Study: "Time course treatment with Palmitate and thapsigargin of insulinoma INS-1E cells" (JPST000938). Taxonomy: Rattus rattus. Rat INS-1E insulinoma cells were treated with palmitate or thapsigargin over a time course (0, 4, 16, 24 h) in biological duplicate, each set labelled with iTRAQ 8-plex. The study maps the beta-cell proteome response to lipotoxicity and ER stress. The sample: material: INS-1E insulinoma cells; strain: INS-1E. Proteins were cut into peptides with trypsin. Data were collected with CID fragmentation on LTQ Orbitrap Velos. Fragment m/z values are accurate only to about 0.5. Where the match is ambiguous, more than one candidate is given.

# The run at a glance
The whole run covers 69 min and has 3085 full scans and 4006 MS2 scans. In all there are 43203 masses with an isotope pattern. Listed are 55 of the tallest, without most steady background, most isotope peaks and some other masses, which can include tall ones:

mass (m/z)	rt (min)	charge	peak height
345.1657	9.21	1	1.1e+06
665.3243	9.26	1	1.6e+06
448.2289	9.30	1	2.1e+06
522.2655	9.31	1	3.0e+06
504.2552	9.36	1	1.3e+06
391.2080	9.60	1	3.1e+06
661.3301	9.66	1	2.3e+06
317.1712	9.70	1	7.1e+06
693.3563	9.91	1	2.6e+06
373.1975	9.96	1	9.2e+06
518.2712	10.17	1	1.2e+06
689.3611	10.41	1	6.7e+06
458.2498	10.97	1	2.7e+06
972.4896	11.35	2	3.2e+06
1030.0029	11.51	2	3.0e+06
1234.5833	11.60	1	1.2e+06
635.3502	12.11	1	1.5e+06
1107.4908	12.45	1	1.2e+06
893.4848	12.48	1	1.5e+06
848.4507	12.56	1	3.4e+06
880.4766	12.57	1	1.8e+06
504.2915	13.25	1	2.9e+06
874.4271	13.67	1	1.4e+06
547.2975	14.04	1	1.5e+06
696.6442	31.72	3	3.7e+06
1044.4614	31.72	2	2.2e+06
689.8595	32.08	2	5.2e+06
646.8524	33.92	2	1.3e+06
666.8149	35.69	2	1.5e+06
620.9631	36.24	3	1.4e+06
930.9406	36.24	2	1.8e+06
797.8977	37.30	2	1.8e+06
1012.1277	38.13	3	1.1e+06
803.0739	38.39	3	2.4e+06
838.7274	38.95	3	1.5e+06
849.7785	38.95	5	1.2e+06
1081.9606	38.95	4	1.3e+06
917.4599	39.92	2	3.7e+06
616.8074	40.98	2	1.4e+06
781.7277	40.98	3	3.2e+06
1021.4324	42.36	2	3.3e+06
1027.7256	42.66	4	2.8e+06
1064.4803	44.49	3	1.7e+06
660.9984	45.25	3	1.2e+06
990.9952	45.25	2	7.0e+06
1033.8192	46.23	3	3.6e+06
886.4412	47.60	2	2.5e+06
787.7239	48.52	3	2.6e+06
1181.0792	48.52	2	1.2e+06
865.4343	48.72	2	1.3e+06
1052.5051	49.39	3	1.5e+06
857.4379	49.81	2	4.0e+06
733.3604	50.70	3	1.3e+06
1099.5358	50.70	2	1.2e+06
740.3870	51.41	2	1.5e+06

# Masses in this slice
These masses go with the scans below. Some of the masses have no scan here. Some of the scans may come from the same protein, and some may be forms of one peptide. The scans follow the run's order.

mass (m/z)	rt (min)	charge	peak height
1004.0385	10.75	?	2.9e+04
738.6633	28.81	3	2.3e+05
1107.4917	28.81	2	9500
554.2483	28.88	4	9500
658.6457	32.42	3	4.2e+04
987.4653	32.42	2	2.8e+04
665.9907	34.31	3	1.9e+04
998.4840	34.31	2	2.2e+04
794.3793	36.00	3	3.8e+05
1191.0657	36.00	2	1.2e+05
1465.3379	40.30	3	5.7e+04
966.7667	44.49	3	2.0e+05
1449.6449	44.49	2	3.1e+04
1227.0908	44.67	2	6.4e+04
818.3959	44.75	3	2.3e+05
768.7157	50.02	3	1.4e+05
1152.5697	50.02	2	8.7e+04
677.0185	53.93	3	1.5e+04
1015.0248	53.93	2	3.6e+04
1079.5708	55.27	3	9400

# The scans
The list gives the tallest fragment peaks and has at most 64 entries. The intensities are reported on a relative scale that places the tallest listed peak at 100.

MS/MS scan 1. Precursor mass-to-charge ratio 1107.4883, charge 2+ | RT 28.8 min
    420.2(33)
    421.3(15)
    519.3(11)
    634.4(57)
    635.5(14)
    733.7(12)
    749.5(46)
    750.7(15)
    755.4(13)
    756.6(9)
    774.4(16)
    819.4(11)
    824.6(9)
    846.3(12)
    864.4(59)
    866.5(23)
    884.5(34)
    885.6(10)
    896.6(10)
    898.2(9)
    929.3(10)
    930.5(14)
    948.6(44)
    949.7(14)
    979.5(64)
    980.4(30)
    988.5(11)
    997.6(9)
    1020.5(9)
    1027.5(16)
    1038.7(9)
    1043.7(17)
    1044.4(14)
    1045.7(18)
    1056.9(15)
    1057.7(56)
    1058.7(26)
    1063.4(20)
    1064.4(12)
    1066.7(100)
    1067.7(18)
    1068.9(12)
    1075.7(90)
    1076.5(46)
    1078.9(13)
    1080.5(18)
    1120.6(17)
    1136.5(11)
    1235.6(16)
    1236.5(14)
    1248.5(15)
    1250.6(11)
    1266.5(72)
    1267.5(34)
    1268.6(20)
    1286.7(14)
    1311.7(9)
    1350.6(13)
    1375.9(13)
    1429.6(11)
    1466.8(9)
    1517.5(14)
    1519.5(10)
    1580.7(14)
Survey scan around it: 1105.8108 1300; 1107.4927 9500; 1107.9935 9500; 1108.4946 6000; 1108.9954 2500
What it could be:
* [iTRAQ8plex]-DVDDDDDGDERVLM[Oxidation]ER (almost certain)
Peak annotations: b1+ at 420.2, b2+ at 519.3, b3+ at 634.4, b3+ isotope at 635.5, b4+ at 749.5, b4+ isotope at 750.7, y6+ at 819.4, b5-H2O+ at 846.3, b5+ at 864.4, y7-H2O+ at 930.5, y7+ at 948.6, y7+ isotope at 949.7, b6+ at 979.5, b6+ isotope at 980.4, b15++ at 1020.5, b7-H2O+ at 1076.5, y9+ at 1120.6, y10+ at 1235.6, y10+ isotope at 1236.5, b9-H2O+ at 1248.5, b9+ at 1266.5, b9+ isotope at 1267.5, y11+ at 1350.6, y13+ at 1580.7

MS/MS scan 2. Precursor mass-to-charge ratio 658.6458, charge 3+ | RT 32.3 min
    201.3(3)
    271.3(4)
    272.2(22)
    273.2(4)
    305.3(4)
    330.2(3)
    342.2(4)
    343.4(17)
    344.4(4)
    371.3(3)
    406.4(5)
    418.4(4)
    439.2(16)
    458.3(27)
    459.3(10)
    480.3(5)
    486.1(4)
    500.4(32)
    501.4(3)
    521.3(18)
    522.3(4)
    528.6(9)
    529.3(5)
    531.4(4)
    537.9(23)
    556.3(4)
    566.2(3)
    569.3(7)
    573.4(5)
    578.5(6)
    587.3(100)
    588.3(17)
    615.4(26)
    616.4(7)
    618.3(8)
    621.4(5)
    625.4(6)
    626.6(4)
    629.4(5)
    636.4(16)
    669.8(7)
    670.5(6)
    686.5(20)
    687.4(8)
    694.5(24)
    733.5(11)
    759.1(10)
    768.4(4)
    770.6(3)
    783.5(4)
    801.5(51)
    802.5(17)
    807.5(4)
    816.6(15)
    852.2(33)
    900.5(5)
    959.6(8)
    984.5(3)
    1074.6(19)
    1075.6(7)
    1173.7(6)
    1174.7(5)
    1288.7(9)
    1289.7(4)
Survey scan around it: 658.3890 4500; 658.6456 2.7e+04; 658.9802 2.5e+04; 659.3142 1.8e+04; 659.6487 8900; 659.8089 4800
What it could be:
* [iTRAQ8plex]-TDDPPEDVDVEDAPR (almost certain)
Peak annotations: y2+ at 272.2, y3+ at 343.4, b1+ at 406.4, y4+ at 458.3, y4+ isotope at 459.3, b2+ at 521.3, b2+ isotope at 522.3, b7++ at 537.9, y5-H2O+ at 569.3, b8-H2O++ at 578.5, y5+ at 587.3, y5+ isotope at 588.3, b3-H2O+ at 618.3, y11++ at 621.4, b3+ at 636.4, y12++ at 669.8, y6+ at 686.5, y6+ isotope at 687.4, b10++ at 694.5, b4+ at 733.5, b11++ at 759.1, y7-H2O+ at 783.5, y7+ at 801.5, y7+ isotope at 802.5, b12-H2O++ at 807.5, b12++ at 816.6, b13++ at 852.2, y8+ at 900.5, b6+ at 959.6, b7+ at 1074.6, b7+ isotope at 1075.6, b8+ at 1173.7, b8+ isotope at 1174.7, b9+ at 1288.7, b9+ isotope at 1289.7

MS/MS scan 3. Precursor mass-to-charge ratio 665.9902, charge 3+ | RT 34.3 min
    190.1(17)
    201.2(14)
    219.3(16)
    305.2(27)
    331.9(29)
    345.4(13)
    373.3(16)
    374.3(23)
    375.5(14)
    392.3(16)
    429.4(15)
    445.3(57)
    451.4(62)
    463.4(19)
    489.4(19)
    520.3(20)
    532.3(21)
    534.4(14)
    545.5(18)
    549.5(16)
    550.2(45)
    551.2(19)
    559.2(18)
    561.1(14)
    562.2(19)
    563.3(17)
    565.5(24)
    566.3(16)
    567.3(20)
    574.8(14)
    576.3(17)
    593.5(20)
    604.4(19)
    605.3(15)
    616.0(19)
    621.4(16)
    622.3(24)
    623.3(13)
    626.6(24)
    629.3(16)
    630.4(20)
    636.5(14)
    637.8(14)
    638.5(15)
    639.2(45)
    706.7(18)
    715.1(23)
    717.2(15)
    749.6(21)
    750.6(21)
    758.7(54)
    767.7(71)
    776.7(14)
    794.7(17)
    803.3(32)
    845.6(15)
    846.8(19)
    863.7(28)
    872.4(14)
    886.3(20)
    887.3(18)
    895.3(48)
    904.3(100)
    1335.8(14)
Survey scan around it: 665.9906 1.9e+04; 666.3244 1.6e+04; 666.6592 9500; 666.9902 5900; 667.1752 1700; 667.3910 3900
What it could be:
* [Acetyl]-M[Oxidation]DSASQDINLNSPNK[iTRAQ8plex] (almost certain)
Peak annotations: b1+ at 190.1, b2+ at 305.2, y3++ at 331.9, b3-H2O+ at 374.3, b3+ at 392.3, y1+ at 451.4, b4+ at 463.4, b5-H2O+ at 532.3, b5+ at 550.2, b5+ isotope at 551.2, y2+ at 565.5, b10++ at 567.3, y8-H2O++ at 593.5, y4+ at 749.6, y11-H2O++ at 758.7, y11++ at 767.7, y12++ at 803.3, y5-H2O+ at 845.6, y13++ at 846.8, y5+ at 863.7, y14++ at 904.3

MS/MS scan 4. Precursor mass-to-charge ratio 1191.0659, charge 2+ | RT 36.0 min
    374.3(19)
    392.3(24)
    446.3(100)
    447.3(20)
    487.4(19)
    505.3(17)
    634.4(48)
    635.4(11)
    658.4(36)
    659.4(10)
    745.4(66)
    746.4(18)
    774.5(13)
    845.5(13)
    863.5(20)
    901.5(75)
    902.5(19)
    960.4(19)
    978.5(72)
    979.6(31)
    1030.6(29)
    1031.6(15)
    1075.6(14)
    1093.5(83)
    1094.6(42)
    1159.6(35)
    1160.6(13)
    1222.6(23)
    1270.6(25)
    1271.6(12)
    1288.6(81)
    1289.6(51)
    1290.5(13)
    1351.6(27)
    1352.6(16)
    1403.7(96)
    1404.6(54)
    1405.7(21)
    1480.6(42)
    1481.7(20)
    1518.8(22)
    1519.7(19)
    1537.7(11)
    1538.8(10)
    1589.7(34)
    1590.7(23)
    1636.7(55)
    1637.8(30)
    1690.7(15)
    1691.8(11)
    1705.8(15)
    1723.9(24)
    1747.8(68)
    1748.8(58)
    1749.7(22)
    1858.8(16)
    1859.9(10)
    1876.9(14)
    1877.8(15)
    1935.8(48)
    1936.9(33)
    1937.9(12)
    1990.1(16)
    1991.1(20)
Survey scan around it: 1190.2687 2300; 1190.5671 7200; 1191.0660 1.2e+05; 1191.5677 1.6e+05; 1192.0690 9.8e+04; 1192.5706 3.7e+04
What it could be:
* [iTRAQ8plex]-SIEGTADDEEEGVSPDSAIR (almost certain)
Peak annotations: b1+ at 392.3, y4+ at 446.3, y4+ isotope at 447.3, b2-H2O+ at 487.4, b2+ at 505.3, b3+ at 634.4, b3+ isotope at 635.4, y6+ at 658.4, y6+ isotope at 659.4, y7+ at 745.4, y7+ isotope at 746.4, b5-H2O+ at 774.5, b6-H2O+ at 845.5, b6+ at 863.5, y9+ at 901.5, y9+ isotope at 902.5, b7-H2O+ at 960.4, b7+ at 978.5, b7+ isotope at 979.6, y10+ at 1030.6, y10+ isotope at 1031.6, b8-H2O+ at 1075.6, b8+ at 1093.5, b8+ isotope at 1094.6, y11+ at 1159.6, y11+ isotope at 1160.6, b9+ at 1222.6, y12-H2O+ at 1270.6, y12+ at 1288.6, y12+ isotope at 1289.6, b10+ at 1351.6, b10+ isotope at 1352.6, y13+ at 1403.7, y13+ isotope at 1404.6, b11+ at 1480.6, b11+ isotope at 1481.7, y14+ at 1518.8, b12+ at 1537.7, b12+ isotope at 1538.8, y15+ at 1589.7, y15+ isotope at 1590.7, b13+ at 1636.7, b13+ isotope at 1637.8, y16+ at 1690.7, y16+ isotope at 1691.8, b14-H2O+ at 1705.8, b14+ at 1723.9, y17+ at 1747.8, y17+ isotope at 1748.8, y18-H2O+ at 1858.8, y18-H2O+ isotope at 1859.9, y18+ at 1876.9, y18+ isotope at 1877.8, b16+ at 1935.8, b16+ isotope at 1936.9, y19+ at 1990.1, y19+ isotope at 1991.1

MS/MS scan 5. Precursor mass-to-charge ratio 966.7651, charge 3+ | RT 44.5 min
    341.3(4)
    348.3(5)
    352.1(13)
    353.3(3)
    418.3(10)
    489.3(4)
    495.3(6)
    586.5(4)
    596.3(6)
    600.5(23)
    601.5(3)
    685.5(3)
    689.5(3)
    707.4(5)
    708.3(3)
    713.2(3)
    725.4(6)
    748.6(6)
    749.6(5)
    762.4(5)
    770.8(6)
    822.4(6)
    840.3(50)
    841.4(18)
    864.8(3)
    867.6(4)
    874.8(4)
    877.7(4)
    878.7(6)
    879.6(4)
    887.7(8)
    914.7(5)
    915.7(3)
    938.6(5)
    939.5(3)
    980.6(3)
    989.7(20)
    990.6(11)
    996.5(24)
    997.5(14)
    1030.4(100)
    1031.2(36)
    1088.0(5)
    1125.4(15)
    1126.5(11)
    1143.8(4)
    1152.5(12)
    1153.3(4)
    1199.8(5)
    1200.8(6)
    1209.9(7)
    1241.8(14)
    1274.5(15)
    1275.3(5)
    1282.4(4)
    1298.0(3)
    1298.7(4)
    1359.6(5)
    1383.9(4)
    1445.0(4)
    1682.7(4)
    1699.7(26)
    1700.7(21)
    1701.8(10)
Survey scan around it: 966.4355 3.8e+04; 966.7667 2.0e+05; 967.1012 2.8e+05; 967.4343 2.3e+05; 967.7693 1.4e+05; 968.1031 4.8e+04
What it could be:
* [iTRAQ8plex]-LGNREDPLPQDSFEGVDEDEW[Dioxidation]D (highly likely)
Peak annotations: y2+ at 352.1, y2+ isotope at 353.3, b1+ at 418.3, y4+ at 596.3, b8++ at 600.5, y5-H2O+ at 707.4, y5+ at 725.4, y6-H2O+ at 822.4, y6+ at 840.3, y6+ isotope at 841.4, b13-H2O++ at 878.7, b13++ at 887.7, b15++ at 980.6, b6+ at 989.7, b6+ isotope at 990.6, y8+ at 996.5, y8+ isotope at 997.5, b16++ at 1030.4, y9+ at 1125.4, y9+ isotope at 1126.5, b18++ at 1152.5, b8+ at 1199.8, b19++ at 1209.9, b20++ at 1274.5, y11+ at 1359.6, y14+ at 1699.7, y14+ isotope at 1700.7

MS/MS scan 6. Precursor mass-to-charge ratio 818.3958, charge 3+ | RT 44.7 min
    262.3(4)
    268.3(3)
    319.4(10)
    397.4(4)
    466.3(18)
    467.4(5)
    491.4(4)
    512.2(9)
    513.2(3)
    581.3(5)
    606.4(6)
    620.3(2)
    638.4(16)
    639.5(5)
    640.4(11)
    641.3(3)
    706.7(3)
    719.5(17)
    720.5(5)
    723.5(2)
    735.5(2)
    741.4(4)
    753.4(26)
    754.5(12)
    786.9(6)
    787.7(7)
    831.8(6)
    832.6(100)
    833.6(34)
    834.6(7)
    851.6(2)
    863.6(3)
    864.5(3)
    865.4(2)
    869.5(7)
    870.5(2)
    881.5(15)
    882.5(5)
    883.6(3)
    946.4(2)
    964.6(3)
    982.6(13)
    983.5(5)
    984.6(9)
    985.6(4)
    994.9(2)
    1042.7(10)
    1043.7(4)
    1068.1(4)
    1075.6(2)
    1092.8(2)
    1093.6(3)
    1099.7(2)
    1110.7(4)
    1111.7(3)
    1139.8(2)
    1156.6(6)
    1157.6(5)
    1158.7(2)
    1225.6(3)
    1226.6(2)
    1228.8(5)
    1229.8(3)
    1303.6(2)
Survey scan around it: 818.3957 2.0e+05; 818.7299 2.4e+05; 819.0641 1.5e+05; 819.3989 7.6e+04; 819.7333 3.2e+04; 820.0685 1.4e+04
What it could be:
* [iTRAQ8plex]-ADDLLPLGEDQTQDGDFGSR (almost certain)
Peak annotations: y2+ at 262.3, y3+ at 319.4, y4+ at 466.3, y4+ isotope at 467.4, b2+ at 491.4, y5+ at 581.3, b3+ at 606.4, y6+ at 638.4, y6+ isotope at 639.5, b4+ at 719.5, b4+ isotope at 720.5, y7-H2O+ at 735.5, y7+ at 753.4, y7+ isotope at 754.5, b5+ at 832.6, b5+ isotope at 833.6, y8-NH3+ at 864.5, y8+ at 881.5, y8+ isotope at 882.5, y9-H2O+ at 964.6, y9+ at 982.6, y9+ isotope at 983.5, b7+ at 1042.7, b7+ isotope at 1043.7, b17++ at 1068.1, y10-NH3+ at 1093.6, b8+ at 1099.7, y10+ at 1110.7, y10+ isotope at 1111.7, y11+ at 1225.6, y11+ isotope at 1226.6, b9+ at 1228.8, b9+ isotope at 1229.8

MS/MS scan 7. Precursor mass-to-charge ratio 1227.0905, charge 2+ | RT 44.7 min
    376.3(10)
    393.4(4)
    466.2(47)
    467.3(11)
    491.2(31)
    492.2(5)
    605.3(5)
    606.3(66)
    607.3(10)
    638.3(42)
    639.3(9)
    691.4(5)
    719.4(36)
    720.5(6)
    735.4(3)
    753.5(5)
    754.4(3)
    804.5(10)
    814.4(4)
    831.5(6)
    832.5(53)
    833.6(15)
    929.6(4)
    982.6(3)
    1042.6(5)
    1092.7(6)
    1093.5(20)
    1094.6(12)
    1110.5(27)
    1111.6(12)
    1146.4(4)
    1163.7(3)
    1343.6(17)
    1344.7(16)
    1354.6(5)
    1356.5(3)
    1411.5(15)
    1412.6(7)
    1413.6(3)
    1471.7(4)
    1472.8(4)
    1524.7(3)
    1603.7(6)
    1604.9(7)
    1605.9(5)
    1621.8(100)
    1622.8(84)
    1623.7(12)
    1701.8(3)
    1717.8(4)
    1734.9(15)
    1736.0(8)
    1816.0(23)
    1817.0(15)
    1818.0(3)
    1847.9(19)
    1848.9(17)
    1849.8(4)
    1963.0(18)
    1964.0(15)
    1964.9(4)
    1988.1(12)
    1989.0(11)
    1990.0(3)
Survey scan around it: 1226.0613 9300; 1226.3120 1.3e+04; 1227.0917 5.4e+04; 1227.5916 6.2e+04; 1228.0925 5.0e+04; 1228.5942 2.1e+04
Same neutral mass as scan 6, in a different charge state and at about the same time. The peaks in common include that scan's b4+, b5+, b7+, y4+, y6+, y7+, y9+ and y10+.
What it could be:
* [iTRAQ8plex]-ADDLLPLGEDQTQDGDFGSR (almost certain)
Peak annotations: b1+ at 376.3, y4+ at 466.2, y4+ isotope at 467.3, b2+ at 491.2, b2+ isotope at 492.2, b3+ at 606.3, b3+ isotope at 607.3, y6+ at 638.3, y6+ isotope at 639.3, a4+ at 691.4, b4+ at 719.4, b4+ isotope at 720.5, y7-H2O+ at 735.4, y7+ at 753.5, y7+ isotope at 754.4, a5+ at 804.5, b5-H2O+ at 814.4, b5+ at 832.5, b5+ isotope at 833.6, b6+ at 929.6, y9+ at 982.6, b7+ at 1042.6, y10-H2O+ at 1092.7, y10-NH3+ at 1093.5, y10-NH3+ isotope at 1094.6, y10+ at 1110.5, y10+ isotope at 1111.6, b10+ at 1343.6, b10+ isotope at 1344.7, y12+ at 1354.6, y13+ at 1411.5, y13+ isotope at 1412.6, b11+ at 1471.7, b11+ isotope at 1472.8, y14+ at 1524.7, y15-H2O+ at 1603.7, y15-NH3+ at 1604.9, y15-NH3+ isotope at 1605.9, y15+ at 1621.8, y15+ isotope at 1622.8, y16-NH3+ at 1717.8, y16+ at 1734.9, y16+ isotope at 1736.0, b14+ at 1816.0, b14+ isotope at 1817.0, y17+ at 1847.9, y17+ isotope at 1848.9, y18+ at 1963.0, y18+ isotope at 1964.0, b16+ at 1988.1, b16+ isotope at 1989.0

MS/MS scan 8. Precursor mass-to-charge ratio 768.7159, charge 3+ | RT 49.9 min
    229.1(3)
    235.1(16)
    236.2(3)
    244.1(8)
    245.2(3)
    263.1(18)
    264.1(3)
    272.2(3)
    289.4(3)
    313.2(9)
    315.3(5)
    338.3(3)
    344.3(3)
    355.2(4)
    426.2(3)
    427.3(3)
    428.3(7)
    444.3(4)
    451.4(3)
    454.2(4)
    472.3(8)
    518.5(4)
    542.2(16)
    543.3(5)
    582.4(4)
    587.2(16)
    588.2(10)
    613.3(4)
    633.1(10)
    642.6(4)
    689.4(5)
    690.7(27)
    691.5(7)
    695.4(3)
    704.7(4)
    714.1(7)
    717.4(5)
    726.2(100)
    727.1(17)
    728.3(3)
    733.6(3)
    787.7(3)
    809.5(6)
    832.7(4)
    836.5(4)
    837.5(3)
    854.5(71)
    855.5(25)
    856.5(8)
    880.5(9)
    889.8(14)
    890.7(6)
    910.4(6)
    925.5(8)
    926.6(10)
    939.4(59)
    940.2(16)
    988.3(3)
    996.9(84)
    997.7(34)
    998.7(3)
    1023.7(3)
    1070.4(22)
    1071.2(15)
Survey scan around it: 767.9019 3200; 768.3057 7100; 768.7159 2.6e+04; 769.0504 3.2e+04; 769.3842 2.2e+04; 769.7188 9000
What it could be:
* [iTRAQ8plex]-AIVEYRDLDAPDDVDFF (almost certain)
Peak annotations: y2+ at 313.2, y3+ at 428.3, b2-NH3+ at 472.3, b8++ at 633.1, b9++ at 690.7, b10++ at 726.2, y7-H2O+ at 836.5, y7+ at 854.5, y7+ isotope at 855.5, b5+ at 880.5, b13++ at 889.8, y8+ at 925.5, b14++ at 939.4, b15++ at 996.9, b16++ at 1070.4

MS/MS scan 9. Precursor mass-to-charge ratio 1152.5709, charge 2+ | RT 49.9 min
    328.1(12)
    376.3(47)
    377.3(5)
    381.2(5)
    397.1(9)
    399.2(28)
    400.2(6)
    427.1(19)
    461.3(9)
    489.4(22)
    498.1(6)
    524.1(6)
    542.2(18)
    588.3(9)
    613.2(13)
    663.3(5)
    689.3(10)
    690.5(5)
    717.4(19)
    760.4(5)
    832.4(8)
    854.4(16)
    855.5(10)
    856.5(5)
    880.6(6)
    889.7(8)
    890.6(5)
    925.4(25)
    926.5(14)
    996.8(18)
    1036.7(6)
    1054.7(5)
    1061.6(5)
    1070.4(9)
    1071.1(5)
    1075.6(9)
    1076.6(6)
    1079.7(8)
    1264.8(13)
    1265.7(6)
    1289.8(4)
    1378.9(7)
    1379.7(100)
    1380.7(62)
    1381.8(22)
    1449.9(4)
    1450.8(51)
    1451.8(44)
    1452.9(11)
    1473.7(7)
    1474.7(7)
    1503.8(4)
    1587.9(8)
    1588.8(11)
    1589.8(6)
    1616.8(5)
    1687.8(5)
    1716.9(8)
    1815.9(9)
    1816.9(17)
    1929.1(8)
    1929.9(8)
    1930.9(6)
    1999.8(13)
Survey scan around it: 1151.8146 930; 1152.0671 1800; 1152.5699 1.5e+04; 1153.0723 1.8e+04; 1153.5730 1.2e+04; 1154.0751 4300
Same neutral mass as scan 8, at another charge and at about the same time. The peaks in common include scan 8's b5+, b13++, y7+ and y8+.
What it could be:
* [iTRAQ8plex]-AIVEYRDLDAPDDVDFF (almost certain)
Peak annotations: b1+ at 376.3, b1+ isotope at 377.3, a2+ at 461.3, b2+ at 489.4, b3+ at 588.3, a4+ at 689.3, b4+ at 717.4, y7+ at 854.4, y7+ isotope at 855.5, b5+ at 880.6, b13++ at 889.7, y8+ at 925.4, y8+ isotope at 926.5, b6+ at 1036.7, b8+ at 1264.8, b8+ isotope at 1265.7, b9+ at 1379.7, b9+ isotope at 1380.7, b10+ at 1450.8, b10+ isotope at 1451.8, y13+ at 1587.9, y14+ at 1716.9, y15+ at 1815.9, y16+ at 1929.1, y16+ isotope at 1929.9

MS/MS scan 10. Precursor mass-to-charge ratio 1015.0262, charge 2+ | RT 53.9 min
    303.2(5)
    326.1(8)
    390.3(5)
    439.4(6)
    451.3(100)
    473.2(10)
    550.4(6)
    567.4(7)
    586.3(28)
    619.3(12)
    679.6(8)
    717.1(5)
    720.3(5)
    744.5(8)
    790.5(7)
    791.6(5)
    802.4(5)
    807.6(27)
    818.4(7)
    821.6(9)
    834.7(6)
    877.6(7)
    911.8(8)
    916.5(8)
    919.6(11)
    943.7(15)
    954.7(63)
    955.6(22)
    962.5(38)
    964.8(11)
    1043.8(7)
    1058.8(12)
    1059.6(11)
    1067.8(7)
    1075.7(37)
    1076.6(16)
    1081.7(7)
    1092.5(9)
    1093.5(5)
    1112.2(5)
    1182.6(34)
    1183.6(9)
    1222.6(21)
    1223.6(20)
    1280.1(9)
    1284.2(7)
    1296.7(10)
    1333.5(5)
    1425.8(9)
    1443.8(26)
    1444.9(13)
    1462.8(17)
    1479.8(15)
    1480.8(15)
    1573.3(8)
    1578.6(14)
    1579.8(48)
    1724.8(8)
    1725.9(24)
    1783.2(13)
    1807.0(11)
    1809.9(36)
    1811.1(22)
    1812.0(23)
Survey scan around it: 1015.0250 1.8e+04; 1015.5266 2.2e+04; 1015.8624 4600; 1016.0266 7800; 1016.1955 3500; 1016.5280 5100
What it could be:
* [Acetyl]-AETLEFNDIFQEVK[iTRAQ8plex] (almost certain)
Peak annotations: b3-H2O+ at 326.1, b4-H2O+ at 439.4, y1+ at 451.3, y2+ at 550.4, b5+ at 586.3, y3+ at 679.6, y4-NH3+ at 790.5, y4+ at 807.6, y11-H2O++ at 834.7, y5+ at 954.7, y5+ isotope at 955.6, b8+ at 962.5, y6+ at 1067.8, b9+ at 1075.7, b9+ isotope at 1076.6, y7+ at 1182.6, y7+ isotope at 1183.6, b10+ at 1222.6, b10+ isotope at 1223.6, y8+ at 1296.7, b11-NH3+ at 1333.5, y9-H2O+ at 1425.8, y9+ at 1443.8, y9+ isotope at 1444.9, b12-NH3+ at 1462.8, b12+ at 1479.8, b12+ isotope at 1480.8, b13+ at 1578.6

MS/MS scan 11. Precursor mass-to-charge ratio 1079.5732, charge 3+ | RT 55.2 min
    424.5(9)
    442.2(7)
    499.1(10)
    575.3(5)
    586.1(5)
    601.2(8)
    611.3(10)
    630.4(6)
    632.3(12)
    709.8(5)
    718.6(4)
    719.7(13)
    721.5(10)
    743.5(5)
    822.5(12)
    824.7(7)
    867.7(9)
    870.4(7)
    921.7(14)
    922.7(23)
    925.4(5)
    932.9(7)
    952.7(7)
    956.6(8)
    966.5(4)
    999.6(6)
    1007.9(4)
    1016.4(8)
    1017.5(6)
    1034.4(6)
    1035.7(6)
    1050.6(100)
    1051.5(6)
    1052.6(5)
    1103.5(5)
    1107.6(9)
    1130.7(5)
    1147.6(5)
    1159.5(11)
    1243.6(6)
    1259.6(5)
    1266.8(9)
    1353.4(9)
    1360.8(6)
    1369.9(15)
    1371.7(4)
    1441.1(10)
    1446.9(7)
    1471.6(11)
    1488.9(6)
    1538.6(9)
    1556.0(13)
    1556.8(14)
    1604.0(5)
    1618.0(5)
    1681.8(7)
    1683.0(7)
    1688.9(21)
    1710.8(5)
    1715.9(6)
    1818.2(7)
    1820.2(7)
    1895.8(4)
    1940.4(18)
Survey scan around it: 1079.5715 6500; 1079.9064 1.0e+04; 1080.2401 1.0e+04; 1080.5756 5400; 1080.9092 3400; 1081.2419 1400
What it could be:
* [iTRAQ8plex]-FSAVLVEPPPLNLPSAGLSSQELSGPGDGP (highly likely)
Peak annotations: a1+ at 424.5, y5+ at 442.2, y6+ at 499.1, y7+ at 586.1, b5+ at 822.5, b6+ at 921.7, y10+ at 956.6, b7+ at 1050.6, b7+ isotope at 1051.5, b8+ at 1147.6, y13+ at 1243.6, b24-H2O++ at 1360.8, b24++ at 1369.9, y15+ at 1371.7, b26++ at 1446.9, y17+ at 1556.0, y20+ at 1895.8

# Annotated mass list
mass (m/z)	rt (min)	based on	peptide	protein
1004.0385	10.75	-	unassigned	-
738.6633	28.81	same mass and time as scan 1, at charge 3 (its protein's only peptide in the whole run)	[iTRAQ8plex]-DVDDDDDGDERVLM[Oxidation]ER	Abcf1 (rests on one peptide)
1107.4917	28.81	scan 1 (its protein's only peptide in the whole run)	[iTRAQ8plex]-DVDDDDDGDERVLM[Oxidation]ER	Abcf1 (rests on one peptide)
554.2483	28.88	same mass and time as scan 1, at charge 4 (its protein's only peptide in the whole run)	[iTRAQ8plex]-DVDDDDDGDERVLM[Oxidation]ER	Abcf1 (rests on one peptide)
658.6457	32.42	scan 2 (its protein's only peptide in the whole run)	[iTRAQ8plex]-TDDPPEDVDVEDAPR	Nsd2 (rests on one peptide)
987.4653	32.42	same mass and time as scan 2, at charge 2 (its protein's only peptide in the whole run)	[iTRAQ8plex]-TDDPPEDVDVEDAPR	Nsd2 (rests on one peptide)
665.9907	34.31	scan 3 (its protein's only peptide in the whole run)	[Acetyl]-M[Oxidation]DSASQDINLNSPNK[iTRAQ8plex]	Tpd52l2 (rests on one peptide)
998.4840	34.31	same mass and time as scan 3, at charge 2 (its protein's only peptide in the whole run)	[Acetyl]-M[Oxidation]DSASQDINLNSPNK[iTRAQ8plex]	Tpd52l2 (rests on one peptide)
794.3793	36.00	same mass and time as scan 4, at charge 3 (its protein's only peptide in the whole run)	[iTRAQ8plex]-SIEGTADDEEEGVSPDSAIR	Pds5a (rests on one peptide)
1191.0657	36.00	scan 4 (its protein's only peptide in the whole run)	[iTRAQ8plex]-SIEGTADDEEEGVSPDSAIR	Pds5a (rests on one peptide)
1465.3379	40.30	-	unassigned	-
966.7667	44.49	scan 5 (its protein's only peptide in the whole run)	[iTRAQ8plex]-LGNREDPLPQDSFEGVDEDEW[Dioxidation]D	Coro7 (rests on one peptide)
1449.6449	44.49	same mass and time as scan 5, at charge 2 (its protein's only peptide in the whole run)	[iTRAQ8plex]-LGNREDPLPQDSFEGVDEDEW[Dioxidation]D	Coro7 (rests on one peptide)
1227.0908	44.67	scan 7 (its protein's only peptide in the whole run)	[iTRAQ8plex]-ADDLLPLGEDQTQDGDFGSR	Sart1 (rests on one peptide)
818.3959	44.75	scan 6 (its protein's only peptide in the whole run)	[iTRAQ8plex]-ADDLLPLGEDQTQDGDFGSR	Sart1 (rests on one peptide)
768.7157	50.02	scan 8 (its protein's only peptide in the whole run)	[iTRAQ8plex]-AIVEYRDLDAPDDVDFF	Srrt (rests on one peptide)
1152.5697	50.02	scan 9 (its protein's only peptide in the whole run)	[iTRAQ8plex]-AIVEYRDLDAPDDVDFF	Srrt (rests on one peptide)
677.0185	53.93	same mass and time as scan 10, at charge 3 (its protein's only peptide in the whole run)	[Acetyl]-AETLEFNDIFQEVK[iTRAQ8plex]	Ssrp1 (rests on one peptide)
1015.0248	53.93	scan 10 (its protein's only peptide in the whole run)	[Acetyl]-AETLEFNDIFQEVK[iTRAQ8plex]	Ssrp1 (rests on one peptide)
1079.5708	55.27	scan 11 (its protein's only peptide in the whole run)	[iTRAQ8plex]-FSAVLVEPPPLNLPSAGLSSQELSGPGDGP	Trim28 (rests on one peptide)